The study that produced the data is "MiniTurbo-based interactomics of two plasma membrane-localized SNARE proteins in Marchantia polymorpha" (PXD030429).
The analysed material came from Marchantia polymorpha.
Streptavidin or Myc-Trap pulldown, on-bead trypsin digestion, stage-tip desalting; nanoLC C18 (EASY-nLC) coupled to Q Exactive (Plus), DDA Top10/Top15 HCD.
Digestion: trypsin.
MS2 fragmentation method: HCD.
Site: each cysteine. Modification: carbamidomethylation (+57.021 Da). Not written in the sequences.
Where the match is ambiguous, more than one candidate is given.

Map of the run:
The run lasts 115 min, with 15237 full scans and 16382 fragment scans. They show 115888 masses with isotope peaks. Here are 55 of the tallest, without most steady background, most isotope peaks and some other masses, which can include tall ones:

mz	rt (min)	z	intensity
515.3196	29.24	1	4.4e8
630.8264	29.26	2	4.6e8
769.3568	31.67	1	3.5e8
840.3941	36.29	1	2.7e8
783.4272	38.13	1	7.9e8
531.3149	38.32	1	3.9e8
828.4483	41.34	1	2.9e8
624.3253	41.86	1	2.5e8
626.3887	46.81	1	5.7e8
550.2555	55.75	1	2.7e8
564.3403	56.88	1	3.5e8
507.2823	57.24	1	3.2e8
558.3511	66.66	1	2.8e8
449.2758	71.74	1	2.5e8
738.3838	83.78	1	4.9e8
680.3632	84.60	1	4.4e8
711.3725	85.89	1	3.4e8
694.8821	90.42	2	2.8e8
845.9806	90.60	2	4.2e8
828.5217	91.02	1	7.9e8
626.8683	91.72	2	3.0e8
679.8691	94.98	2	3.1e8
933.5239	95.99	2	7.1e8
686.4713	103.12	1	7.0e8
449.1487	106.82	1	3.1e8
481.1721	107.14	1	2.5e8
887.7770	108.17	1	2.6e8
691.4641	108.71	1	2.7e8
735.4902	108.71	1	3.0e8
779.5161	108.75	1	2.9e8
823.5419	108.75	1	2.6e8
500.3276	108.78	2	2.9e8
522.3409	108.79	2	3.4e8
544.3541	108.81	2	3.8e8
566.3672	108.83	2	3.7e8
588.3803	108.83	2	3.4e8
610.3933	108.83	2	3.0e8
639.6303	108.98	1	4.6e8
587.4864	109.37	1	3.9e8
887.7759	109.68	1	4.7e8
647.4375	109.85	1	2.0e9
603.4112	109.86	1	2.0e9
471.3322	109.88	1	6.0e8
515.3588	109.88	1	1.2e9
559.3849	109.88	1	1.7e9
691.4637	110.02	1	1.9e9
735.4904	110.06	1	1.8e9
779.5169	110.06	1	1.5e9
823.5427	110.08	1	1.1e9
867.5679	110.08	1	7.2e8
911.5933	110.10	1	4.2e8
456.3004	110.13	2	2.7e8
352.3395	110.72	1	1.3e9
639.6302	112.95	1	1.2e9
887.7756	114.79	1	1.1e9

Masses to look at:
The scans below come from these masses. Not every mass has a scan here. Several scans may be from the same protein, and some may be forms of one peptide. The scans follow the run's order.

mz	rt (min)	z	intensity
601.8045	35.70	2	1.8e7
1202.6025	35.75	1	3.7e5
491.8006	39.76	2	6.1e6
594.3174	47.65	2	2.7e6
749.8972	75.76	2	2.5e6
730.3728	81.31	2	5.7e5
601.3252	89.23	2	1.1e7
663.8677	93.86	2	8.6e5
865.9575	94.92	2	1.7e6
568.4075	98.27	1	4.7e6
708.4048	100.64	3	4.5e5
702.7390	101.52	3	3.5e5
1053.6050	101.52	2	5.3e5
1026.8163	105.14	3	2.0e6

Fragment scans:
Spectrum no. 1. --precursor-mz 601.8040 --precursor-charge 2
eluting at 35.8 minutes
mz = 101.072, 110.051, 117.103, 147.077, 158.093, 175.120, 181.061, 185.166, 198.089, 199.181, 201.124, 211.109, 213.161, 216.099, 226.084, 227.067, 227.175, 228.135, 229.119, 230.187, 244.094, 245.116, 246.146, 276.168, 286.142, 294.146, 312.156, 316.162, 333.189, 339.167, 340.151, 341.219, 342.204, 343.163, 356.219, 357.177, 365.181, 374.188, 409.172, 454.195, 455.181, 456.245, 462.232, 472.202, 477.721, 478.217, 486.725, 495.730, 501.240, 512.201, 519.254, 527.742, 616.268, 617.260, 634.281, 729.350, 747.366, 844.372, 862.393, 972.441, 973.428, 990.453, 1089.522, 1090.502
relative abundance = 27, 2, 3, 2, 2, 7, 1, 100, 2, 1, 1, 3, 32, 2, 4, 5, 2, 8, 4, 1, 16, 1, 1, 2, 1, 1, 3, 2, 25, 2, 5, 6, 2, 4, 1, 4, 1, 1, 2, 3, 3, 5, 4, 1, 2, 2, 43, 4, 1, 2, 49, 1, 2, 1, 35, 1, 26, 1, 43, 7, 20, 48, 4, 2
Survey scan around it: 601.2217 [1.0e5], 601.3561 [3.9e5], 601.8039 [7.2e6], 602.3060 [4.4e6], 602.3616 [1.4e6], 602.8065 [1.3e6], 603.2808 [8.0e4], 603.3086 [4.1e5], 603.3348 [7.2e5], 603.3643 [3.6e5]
Top hit: LVQDLDGEGTR
Match confidence: secure
Protein: dynamin GTPase (AXG93_1838s1110, A0A176WGT2)
Assigned peaks: 101.07: imm(Q), 158.09: y1-NH3, 175.12: y1, 185.17: a2, 201.12: int(DL-CO), 213.16: b2, 216.10: int(QD-CO), 228.14: int(VQ), 229.12: int(DL), 244.09: int(QD), 276.17: y2, 286.14: int(LDG), 316.16: y3-NH3, 333.19: y3, 341.22: b3, 343.16: int(VQD), 357.18: int(QDL), 365.18: y7-H2O²⁺, 374.19: y7²⁺, 456.25: b4, 462.23: y4, 472.20: int(QDLD), 486.73: y9-H2O²⁺, 495.73: y9²⁺, 501.24: y5-H2O, 519.25: y5, 616.27: y6-H2O, 617.26: y6-NH3, 634.28: y6, 729.35: y7-H2O, 747.37: y7, 862.39: y8, 972.44: y9-H2O, 973.43: y9-NH3, 990.45: y9, 1089.52: y10

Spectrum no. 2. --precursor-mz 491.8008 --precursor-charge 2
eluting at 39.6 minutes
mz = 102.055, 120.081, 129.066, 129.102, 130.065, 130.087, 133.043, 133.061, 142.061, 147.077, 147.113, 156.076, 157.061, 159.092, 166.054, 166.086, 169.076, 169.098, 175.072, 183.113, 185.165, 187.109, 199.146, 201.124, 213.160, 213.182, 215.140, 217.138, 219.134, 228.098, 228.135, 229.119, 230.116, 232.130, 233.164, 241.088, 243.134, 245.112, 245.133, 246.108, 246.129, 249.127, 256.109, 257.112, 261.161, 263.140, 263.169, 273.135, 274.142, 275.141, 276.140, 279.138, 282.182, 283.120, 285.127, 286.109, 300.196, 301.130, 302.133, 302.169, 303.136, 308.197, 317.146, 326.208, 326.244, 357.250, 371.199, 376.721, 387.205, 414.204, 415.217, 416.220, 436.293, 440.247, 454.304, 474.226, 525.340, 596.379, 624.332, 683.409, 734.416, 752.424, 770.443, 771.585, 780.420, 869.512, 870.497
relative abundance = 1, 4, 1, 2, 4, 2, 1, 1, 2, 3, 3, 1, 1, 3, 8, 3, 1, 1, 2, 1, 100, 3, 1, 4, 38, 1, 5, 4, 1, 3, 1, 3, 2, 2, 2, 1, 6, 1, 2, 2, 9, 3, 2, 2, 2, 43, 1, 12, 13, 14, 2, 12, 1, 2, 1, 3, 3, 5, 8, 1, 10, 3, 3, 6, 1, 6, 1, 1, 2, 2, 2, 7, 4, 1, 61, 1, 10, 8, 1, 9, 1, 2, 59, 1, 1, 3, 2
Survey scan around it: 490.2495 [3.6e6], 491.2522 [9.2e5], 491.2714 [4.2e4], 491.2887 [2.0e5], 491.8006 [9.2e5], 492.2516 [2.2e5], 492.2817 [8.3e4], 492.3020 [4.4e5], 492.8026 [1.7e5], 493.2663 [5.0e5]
Top hit: LVSSAAPPLK
Match confidence: secure
Protein: dynamin GTPase (AXG93_1838s1110, A0A176WGT2)
Assigned peaks: 129.10: y1-H2O, 130.09: y1-NH3, 147.08: int(SS-CO), 147.11: y1, 157.06: int(SS-H2O), 169.10: int(AP), 175.07: int(SS), 185.17: a2, 187.11: int(VS), 213.16: b2, 228.10: int(SSA-H2O), 230.12: int(SAA), 246.11: int(SSA), 274.14: int(VSS), 282.18: b3-H2O, 300.20: b3, 308.20: int(PPL), 317.15: int(SSAA), 357.25: y3, 376.72: y8-H2O²⁺, 436.29: y4-H2O, 440.25: b5-H2O, 454.30: y4, 525.34: y5, 596.38: y6, 683.41: y7, 770.44: y8, 869.51: y9

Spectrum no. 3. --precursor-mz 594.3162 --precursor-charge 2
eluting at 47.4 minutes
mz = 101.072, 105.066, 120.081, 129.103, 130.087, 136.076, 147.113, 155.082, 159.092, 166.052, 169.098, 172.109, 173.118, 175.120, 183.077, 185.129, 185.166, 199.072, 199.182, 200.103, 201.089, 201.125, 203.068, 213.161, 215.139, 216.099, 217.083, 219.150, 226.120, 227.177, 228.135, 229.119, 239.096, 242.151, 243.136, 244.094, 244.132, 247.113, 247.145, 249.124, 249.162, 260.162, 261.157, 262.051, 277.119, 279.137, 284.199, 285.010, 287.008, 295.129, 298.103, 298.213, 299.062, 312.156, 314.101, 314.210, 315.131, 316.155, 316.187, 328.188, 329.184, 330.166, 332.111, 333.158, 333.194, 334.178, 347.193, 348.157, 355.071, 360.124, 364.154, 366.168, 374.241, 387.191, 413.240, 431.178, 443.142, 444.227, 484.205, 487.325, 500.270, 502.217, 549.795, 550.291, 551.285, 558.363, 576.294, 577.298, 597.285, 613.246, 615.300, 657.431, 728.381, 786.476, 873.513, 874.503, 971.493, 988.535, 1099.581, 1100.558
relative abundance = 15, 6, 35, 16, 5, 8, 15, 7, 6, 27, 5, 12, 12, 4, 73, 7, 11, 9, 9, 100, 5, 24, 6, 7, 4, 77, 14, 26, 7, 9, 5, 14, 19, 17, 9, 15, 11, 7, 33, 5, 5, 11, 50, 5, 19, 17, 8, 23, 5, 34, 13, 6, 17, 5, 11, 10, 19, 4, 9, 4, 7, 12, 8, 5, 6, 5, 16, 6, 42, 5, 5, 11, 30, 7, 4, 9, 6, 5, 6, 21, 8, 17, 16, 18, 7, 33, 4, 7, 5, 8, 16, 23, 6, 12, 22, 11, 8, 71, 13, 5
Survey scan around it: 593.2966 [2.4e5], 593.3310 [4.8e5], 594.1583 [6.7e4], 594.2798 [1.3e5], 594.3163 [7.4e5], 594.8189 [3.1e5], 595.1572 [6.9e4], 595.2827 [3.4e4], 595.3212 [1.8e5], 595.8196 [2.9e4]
Top hit: AQDSEVALLNK
Match confidence: secure
Protein: dynamin GTPase (AXG93_1838s1110, A0A176WGT2)
Assigned peaks: 101.07: imm(Q), 129.10: y1-H2O, 130.09: y1-NH3, 147.11: y1, 172.11: a2, 183.08: b2-NH3, 200.10: b2, 244.13: y2-NH3, 261.16: y2, 284.20: int(VAL), 298.10: b3-NH3, 298.21: int(ALL), 314.10: int(DSE-H2O), 315.13: b3, 332.11: int(DSE), 374.24: y3, 387.19: int(SEVA), 413.24: int(EVAL), 431.18: int(DSEV), 487.33: y4, 549.80: y10-H2O²⁺, 550.29: y10-NH3²⁺, 558.36: y5, 613.25: b6-NH3, 657.43: y6, 786.48: y7, 873.51: y8, 988.54: y9

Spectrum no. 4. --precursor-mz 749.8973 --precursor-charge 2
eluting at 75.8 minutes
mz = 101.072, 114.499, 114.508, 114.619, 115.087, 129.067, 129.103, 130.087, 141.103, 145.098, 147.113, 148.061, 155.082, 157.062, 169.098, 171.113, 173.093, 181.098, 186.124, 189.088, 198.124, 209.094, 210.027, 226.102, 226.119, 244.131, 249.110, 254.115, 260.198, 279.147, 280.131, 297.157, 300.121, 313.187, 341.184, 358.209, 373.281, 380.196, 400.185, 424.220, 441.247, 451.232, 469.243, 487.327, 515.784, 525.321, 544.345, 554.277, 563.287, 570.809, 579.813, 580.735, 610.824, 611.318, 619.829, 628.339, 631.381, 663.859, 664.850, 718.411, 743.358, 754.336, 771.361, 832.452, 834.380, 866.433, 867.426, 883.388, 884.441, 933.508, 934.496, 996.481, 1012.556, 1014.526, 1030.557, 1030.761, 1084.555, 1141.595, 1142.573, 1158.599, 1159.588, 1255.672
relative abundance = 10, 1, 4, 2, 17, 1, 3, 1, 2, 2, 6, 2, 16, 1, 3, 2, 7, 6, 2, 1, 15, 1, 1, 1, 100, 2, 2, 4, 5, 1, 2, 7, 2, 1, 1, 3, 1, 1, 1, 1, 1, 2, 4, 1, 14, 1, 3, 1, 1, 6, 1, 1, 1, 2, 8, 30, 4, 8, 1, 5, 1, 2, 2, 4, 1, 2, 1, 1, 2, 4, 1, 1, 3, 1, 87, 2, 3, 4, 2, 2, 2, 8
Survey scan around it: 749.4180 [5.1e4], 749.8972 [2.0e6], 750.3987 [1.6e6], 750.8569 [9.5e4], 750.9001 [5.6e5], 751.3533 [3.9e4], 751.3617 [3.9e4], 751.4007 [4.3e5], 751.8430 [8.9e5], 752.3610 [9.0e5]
Top hit: ATAPQPTNSSGGGILK
Match confidence: secure
Protein: dynamin GTPase (AXG93_1838s1110, A0A176WGT2)
Assigned peaks: 101.07: imm(Q), 129.10: y1-H2O, 130.09: y1-NH3, 141.10: int(AP-CO), 145.10: a2, 147.11: y1, 155.08: b2-H2O, 169.10: int(AP), 171.11: int(GI), 173.09: b2, 226.12: b3-H2O, 244.13: b3, 260.20: y2, 297.16: int(APQ), 313.19: a4, 341.18: b4, 373.28: y3, 400.19: int(PTNS), 424.22: int(PQPT), 441.25: a5, 451.23: b5-H2O, 469.24: b5, 487.33: y5, 515.78: y11²⁺, 544.35: y6, 570.81: y12-H2O²⁺, 579.81: y12²⁺, 619.83: y13-NH3²⁺, 628.34: y13²⁺, 631.38: y7, 663.86: y14²⁺, 718.41: y8, 832.45: y9, 933.51: y10, 1012.56: y11-H2O, 1030.56: y11, 1141.60: y12-NH3, 1255.67: y13

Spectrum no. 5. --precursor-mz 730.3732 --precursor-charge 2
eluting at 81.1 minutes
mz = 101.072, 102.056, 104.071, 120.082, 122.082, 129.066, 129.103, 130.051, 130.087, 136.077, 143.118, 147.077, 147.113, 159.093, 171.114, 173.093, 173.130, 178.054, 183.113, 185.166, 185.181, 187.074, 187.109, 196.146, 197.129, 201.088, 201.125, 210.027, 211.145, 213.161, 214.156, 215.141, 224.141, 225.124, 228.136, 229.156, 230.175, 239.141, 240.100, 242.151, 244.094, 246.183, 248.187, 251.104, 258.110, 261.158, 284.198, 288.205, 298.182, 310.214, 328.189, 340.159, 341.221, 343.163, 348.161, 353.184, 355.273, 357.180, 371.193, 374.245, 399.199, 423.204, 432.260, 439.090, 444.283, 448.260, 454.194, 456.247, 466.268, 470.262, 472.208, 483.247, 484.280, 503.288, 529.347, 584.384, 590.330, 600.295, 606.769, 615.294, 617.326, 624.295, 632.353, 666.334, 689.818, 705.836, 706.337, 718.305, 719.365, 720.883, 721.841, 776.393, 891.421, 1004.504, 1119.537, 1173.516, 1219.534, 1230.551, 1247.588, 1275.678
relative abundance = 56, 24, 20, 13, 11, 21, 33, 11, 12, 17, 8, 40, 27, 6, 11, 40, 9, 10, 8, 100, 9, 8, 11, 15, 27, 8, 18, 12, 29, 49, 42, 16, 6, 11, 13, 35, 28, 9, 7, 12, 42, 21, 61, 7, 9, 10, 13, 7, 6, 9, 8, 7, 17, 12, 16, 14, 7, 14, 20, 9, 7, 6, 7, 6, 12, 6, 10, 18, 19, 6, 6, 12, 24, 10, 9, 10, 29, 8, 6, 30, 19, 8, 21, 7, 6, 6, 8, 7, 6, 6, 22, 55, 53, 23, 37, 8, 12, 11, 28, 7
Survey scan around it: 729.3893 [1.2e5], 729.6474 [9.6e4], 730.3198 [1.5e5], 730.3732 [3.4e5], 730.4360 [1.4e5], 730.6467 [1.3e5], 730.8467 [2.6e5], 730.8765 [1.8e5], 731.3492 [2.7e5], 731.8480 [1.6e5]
Compared with scan 1, this peptide measures about 257.14 Da heavier. Recurring here: scan 1's b2, b3 and b4. Moved by the same mass: scan 1's y1 to 432.26 (y4 here), y3 to 590.33 (y6 here), y4 to 719.37 (y7 here), y5 to 776.39 (y8 here), y6 to 891.42 (y9 here).
Top hit: LVQDLDGEGTRTVG
Match confidence: secure
Protein: dynamin GTPase (AXG93_1838s1110, A0A176WGT2)
Assigned peaks: 101.07: imm(Q), 102.06: imm(E), 185.17: a2, 213.16: b2, 244.09: int(GEG), 341.22: b3, 343.16: int(VQD), 357.18: int(QDL), 432.26: y4, 456.25: b4, 472.21: int(QDLD), 590.33: y6, 615.29: y12-H2O²⁺, 624.30: y12²⁺, 719.37: y7, 776.39: y8, 891.42: y9, 1004.50: y10, 1119.54: y11, 1230.55: y12-NH3, 1247.59: y12

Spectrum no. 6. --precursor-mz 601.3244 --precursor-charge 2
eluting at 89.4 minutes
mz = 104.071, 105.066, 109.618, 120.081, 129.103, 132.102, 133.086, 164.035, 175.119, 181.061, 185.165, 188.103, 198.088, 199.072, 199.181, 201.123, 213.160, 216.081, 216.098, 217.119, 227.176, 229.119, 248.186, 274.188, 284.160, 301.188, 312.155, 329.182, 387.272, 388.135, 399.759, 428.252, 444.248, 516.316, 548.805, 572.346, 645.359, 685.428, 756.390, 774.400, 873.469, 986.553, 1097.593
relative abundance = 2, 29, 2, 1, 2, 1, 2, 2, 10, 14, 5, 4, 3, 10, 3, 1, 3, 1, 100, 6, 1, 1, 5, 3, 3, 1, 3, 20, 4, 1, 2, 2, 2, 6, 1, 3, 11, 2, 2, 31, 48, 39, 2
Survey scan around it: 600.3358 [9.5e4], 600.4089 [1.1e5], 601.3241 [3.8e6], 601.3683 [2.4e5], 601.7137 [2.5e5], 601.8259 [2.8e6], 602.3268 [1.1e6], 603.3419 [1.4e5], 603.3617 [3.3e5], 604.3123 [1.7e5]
Top hit: SQIVEEELVR
Match confidence: secure
Protein: dynamin GTPase (AXG93_1838s1110, A0A176WGT2)
Assigned peaks: 175.12: y1, 185.17: int(IV-CO), 188.10: a2, 198.09: b2-H2O, 199.07: b2-NH3, 201.12: int(VE-CO), 213.16: int(IV), 216.10: b2, 229.12: int(VE), 274.19: y2, 301.19: a3, 312.16: b3-NH3, 329.18: b3, 387.27: y3, 388.14: int(EEE), 428.25: b4, 516.32: y4, 548.81: y9-H2O²⁺, 645.36: y5, 756.39: y6-H2O, 774.40: y6, 873.47: y7, 986.55: y8, 1097.59: y9-NH3

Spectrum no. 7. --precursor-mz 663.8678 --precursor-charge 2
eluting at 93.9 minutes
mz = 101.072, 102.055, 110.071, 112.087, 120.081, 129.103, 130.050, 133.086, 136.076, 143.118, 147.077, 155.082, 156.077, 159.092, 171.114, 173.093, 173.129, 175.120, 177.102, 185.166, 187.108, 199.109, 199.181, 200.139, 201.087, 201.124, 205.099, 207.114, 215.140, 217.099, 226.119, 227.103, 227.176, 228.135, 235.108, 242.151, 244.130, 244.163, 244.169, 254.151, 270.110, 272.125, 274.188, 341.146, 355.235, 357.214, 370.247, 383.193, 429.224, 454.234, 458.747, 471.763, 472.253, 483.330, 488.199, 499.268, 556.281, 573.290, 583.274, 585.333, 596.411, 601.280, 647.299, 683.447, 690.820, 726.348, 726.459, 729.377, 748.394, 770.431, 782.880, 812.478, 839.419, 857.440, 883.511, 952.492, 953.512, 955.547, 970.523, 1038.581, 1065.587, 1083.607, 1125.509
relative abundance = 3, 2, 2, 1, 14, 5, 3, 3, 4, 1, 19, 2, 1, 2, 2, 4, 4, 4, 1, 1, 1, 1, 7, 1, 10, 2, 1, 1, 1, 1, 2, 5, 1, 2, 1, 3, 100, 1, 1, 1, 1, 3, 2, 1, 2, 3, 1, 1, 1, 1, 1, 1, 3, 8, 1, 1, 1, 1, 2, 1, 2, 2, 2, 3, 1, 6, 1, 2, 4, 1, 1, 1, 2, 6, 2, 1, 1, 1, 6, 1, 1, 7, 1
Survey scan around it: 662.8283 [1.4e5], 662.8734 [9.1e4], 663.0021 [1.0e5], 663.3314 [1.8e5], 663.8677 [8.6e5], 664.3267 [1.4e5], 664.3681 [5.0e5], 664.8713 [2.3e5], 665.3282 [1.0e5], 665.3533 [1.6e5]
Top hit: AEAESLKQILPQ
Match confidence: secure
Protein: dynamin GTPase (AXG93_1838s1110, A0A176WGT2)
Assigned peaks: 101.07: imm(Q), 102.06: imm(E), 130.05: y1-NH3, 147.08: y1, 173.09: a2, 173.13: int(SL-CO), 199.18: int(IL-CO), 201.09: b2, 201.12: int(SL), 226.12: y2-H2O, 227.10: y2-NH3, 227.18: int(IL), 242.15: int(QI), 244.13: y2, 272.13: b3, 355.24: int(QIL), 357.21: y3, 370.25: int(LKQ), 429.22: b8²⁺, 483.33: int(LKQI), 488.20: b5, 573.29: a6, 583.27: b6-H2O, 601.28: b6, 726.46: y6, 729.38: b7, 839.42: b8-H2O, 857.44: b8, 970.52: b9, 1038.58: y9-NH3, 1065.59: b10-H2O, 1083.61: b10

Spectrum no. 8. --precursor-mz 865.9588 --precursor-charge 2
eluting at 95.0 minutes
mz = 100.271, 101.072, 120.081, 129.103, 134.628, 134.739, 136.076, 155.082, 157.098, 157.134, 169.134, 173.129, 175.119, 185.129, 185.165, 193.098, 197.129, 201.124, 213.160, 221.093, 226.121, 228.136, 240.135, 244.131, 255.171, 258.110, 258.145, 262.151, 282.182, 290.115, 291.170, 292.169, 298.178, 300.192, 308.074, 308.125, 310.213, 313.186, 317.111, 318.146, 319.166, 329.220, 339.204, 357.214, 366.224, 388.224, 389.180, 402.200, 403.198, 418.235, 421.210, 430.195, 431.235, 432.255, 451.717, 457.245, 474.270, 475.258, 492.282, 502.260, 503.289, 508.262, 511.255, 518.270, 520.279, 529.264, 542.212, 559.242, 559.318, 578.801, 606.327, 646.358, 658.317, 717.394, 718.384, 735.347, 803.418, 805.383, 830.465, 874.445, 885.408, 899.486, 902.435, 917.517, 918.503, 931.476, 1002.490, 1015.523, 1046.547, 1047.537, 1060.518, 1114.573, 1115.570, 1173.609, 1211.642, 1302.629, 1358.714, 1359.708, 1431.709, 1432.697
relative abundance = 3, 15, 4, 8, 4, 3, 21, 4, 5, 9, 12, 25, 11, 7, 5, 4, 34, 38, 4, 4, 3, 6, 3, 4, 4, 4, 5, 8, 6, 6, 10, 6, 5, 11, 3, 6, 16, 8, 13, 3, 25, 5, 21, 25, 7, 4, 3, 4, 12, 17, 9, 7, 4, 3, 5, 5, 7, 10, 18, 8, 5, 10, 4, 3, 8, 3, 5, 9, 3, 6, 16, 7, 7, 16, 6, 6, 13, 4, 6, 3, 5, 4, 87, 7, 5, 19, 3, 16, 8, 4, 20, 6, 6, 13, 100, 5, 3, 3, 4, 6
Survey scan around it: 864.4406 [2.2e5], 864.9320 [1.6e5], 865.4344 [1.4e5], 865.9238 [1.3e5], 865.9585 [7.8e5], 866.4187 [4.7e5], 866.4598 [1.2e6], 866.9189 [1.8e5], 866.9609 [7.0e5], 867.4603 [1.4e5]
Top hit: SLVGYPVLPTGENGATR
Match confidence: secure
Protein: dynamin GTPase (AXG93_1838s1110, A0A176WGT2)
Assigned peaks: 129.10: int(VG-CO), 136.08: imm(Y), 157.10: int(VG), 169.13: int(PV-CO), 173.13: a2, 175.12: y1, 185.17: int(LV-CO), 193.10: int(GY-CO), 197.13: int(PV), 201.12: b2, 213.16: int(LV), 221.09: int(GY), 282.18: b3-H2O, 300.19: b3, 310.21: int(PVL), 318.15: int(GYP), 329.22: a4, 339.20: b4-H2O, 357.21: b4, 403.20: y8²⁺, 451.72: y9²⁺, 492.28: a5, 502.26: b5-H2O, 508.26: y10²⁺, 518.27: y5, 520.28: b5, 606.33: y12²⁺, 805.38: y8, 885.41: y9-NH3, 902.44: y9, 1015.52: y10, 1114.57: y11, 1115.57: y11 13C, 1211.64: y12, 1431.71: y14

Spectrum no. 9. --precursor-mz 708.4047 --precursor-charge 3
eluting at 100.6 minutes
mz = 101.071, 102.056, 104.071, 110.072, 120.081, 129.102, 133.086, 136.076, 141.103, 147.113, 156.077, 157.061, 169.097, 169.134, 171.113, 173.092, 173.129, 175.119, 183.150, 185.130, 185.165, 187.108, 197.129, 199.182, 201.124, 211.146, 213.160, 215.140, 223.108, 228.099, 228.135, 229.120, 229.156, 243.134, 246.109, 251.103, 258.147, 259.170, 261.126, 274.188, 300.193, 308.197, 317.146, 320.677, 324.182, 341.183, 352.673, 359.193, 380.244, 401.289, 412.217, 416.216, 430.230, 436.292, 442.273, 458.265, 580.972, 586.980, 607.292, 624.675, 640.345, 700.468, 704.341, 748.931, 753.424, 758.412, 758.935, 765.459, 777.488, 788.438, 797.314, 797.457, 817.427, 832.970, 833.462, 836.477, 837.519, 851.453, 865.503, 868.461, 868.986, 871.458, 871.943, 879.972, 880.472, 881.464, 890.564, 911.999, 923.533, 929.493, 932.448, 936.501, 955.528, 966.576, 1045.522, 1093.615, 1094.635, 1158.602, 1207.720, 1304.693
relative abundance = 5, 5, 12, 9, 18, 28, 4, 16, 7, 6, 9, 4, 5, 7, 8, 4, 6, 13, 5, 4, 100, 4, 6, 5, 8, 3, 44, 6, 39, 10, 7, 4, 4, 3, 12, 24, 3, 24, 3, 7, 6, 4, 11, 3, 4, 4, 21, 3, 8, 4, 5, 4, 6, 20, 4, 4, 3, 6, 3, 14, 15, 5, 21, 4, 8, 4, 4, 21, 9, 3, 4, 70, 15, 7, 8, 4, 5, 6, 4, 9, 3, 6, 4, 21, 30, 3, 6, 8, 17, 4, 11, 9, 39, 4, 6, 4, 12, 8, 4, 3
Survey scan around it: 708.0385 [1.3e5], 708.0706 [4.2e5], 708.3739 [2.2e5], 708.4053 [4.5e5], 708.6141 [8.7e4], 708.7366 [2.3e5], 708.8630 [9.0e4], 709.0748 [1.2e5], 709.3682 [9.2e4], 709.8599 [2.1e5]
Top hit: LVSSAAPPLKLIDLPGM(+15.99)EVR with an M+1 precursor
Match confidence: secure
Protein: dynamin GTPase (AXG93_1838s1110, A0A176WGT2)
Assigned peaks: 102.06: imm(E), 175.12: y1, 185.17: a2, 213.16: b2, 228.10: int(SSA-H2O), 246.11: int(SSA), 274.19: y2, 300.19: b3, 308.20: int(PPL), 317.15: int(SSAA), 320.68: y6-CH4SO²⁺, 352.67: y6²⁺, 436.29: int(PPLK), 458.27: b5, 607.29: y5, 640.35: y6-CH4SO, 704.34: y6, 748.93: y13²⁺, 753.42: y7-CH4SO, 765.46: y14-CH4SO²⁺, 797.46: y14²⁺, 817.43: y7, 832.97: y15²⁺, 836.48: b9, 912.00: y17²⁺, 923.53: y18-CH4SO²⁺, 932.45: y8, 955.53: y18²⁺, 1045.52: y9

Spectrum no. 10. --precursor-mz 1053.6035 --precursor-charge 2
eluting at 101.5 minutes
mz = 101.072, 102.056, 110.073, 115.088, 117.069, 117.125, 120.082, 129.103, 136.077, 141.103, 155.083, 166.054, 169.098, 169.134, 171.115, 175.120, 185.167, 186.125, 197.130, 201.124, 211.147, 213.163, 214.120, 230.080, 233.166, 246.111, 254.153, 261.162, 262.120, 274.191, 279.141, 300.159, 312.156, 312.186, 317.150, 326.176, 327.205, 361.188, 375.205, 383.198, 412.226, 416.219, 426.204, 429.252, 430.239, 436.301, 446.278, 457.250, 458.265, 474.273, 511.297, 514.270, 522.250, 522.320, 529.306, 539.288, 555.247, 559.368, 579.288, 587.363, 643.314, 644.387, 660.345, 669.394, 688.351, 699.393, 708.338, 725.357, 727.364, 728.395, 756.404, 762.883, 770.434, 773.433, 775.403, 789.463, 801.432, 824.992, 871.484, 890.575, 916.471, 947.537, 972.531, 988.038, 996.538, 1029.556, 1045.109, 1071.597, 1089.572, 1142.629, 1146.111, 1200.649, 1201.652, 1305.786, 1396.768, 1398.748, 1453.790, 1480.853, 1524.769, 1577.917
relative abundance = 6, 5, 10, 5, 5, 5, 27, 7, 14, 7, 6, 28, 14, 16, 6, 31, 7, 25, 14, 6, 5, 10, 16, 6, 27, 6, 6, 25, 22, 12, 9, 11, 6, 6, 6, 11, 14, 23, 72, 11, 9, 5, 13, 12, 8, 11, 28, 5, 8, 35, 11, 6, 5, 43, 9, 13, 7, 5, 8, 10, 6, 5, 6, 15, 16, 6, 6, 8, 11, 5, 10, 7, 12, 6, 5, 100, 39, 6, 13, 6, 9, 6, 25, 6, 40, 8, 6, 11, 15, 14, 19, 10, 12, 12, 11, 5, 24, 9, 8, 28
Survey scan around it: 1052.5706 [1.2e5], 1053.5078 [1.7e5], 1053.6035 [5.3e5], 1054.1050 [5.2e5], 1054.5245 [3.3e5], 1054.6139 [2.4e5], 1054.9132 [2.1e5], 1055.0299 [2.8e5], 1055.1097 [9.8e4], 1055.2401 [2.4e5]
Against scan 2, the neutral mass is about 1123.61 Da heavier. Shared peaks include that scan's b2. Shifted by that mass: scan 2's y3 to 1480.85 (y13 here), y4 to 1577.92 (y14 here).
Top hit: LVSSAAPPLKLIDLPGMEVR
Match confidence: secure
Protein: dynamin GTPase (AXG93_1838s1110, A0A176WGT2)
Assigned peaks: 102.06: imm(E), 175.12: y1, 185.17: a2, 213.16: b2, 246.11: int(SSA), 274.19: y2, 317.15: int(SSAA), 326.18: int(DLP), 383.20: int(DLPG), 458.27: b5, 474.27: b10-NH3²⁺, 511.30: b6-H2O, 529.31: b6, 587.36: b12-NH3²⁺, 644.39: b13-H2O²⁺, 688.35: y6, 789.46: y14²⁺, 801.43: y7, 824.99: y15²⁺, 916.47: y8, 947.54: y18²⁺, 988.04: y19-H2O²⁺, 1029.56: y9, 1045.11: parent-NH3²⁺, 1142.63: y10, 1305.79: b13, 1480.85: y13, 1577.92: y14

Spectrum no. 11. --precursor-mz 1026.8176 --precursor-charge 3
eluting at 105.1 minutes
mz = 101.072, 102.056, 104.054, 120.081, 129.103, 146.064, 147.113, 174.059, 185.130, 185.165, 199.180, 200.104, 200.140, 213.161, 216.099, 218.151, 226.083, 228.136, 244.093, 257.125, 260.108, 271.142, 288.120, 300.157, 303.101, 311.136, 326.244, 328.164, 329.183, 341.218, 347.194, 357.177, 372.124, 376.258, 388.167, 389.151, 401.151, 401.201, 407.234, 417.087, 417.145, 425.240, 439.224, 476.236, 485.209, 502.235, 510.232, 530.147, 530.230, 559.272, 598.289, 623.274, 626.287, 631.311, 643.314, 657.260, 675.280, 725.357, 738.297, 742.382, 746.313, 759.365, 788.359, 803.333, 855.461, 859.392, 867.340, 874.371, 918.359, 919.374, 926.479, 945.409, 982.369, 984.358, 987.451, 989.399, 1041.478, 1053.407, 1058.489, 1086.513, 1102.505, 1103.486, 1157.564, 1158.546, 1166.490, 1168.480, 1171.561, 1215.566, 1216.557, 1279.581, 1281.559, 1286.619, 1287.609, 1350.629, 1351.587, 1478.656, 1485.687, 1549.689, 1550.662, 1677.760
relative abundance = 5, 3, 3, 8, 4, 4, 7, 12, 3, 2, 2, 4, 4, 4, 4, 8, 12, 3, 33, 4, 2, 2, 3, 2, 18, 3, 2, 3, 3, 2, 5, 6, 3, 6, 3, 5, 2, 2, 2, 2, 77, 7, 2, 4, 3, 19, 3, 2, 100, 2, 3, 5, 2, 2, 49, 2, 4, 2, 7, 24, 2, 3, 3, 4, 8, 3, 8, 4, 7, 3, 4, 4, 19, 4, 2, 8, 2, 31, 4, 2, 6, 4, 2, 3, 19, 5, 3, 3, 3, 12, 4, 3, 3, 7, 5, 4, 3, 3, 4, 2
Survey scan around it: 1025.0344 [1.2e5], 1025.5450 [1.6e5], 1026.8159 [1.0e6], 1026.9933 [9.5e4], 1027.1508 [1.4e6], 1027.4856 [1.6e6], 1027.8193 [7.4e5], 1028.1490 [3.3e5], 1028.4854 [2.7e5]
Top hit: (+42.01)-MENLIVLADTMQQAQALLADEDM(+15.99)EEAK
Match confidence: secure
Protein: dynamin GTPase (AXG93_1838s1110, A0A176WGT2)
Assigned peaks: 101.07: imm(Q), 102.06: imm(E), 104.05: imm(M), 129.10: y1-H2O, 146.06: a1, 147.11: y1, 174.06: b1, 185.13: int(LA), 185.17: int(IV-CO), 200.10: int(QA), 200.14: y2-H2O, 213.16: int(IV), 216.10: int(EN-CO), 218.15: y2, 226.08: int(EN-H2O), 228.14: int(NL), 244.09: int(EN), 257.13: int(QQ), 260.11: int(MQ), 271.14: int(AQA), 288.12: int(ADT), 300.16: int(LAD), 303.10: b2, 326.24: int(LIV), 328.16: int(QQA), 329.18: y3-H2O, 341.22: int(NLI), 347.19: y3, 357.18: int(ENL), 388.17: int(MQQ), 389.15: a3, 401.20: int(LADT), 417.15: b3, 476.24: y4, 502.24: a4, 530.23: b4, 559.27: y5-CH4SO, 623.27: y5, 626.29: b5-NH3, 643.31: b5, 725.36: b6-NH3, 738.30: y6, 742.38: b6, 855.46: b7, 867.34: y7, 982.37: y8, 1053.41: y9, 1103.49: y20-H2O²⁺, 1166.49: y10, 1279.58: y11, 1286.62: y12-CH4SO, 1677.76: y15

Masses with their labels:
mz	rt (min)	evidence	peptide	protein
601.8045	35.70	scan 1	LVQDLDGEGTR	dynamin GTPase (A0A176WGT2)
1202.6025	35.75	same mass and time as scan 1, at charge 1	LVQDLDGEGTR	dynamin GTPase (A0A176WGT2)
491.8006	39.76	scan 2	LVSSAAPPLK	dynamin GTPase (A0A176WGT2)
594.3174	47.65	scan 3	AQDSEVALLNK	dynamin GTPase (A0A176WGT2)
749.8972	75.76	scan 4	ATAPQPTNSSGGGILK	dynamin GTPase (A0A176WGT2)
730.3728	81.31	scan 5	LVQDLDGEGTRTVG	dynamin GTPase (A0A176WGT2)
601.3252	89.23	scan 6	SQIVEEELVR	dynamin GTPase (A0A176WGT2)
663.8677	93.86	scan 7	AEAESLKQILPQ	dynamin GTPase (A0A176WGT2)
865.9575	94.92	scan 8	SLVGYPVLPTGENGATR	dynamin GTPase (A0A176WGT2)
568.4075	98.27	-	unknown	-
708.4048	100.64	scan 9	LVSSAAPPLKLIDLPGM(+15.99)EVR with an M+1 precursor	dynamin GTPase (A0A176WGT2)
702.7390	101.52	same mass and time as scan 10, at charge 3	LVSSAAPPLKLIDLPGMEVR	dynamin GTPase (A0A176WGT2)
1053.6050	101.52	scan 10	LVSSAAPPLKLIDLPGMEVR	dynamin GTPase (A0A176WGT2)
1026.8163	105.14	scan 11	(+42.01)-MENLIVLADTMQQAQALLADEDM(+15.99)EEAK	dynamin GTPase (A0A176WGT2)

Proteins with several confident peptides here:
- Scans 1, 2, 3, 4, 5, 6, 7, 8, 9, 10 and 11: 10 peptides of dynamin GTPase (AXG93_1838s1110, A0A176WGT2). These scans cover residues 1-27, 54-70, 131-150, 189-202, 266-277, 315-324 and 522-548 of its 955 residues.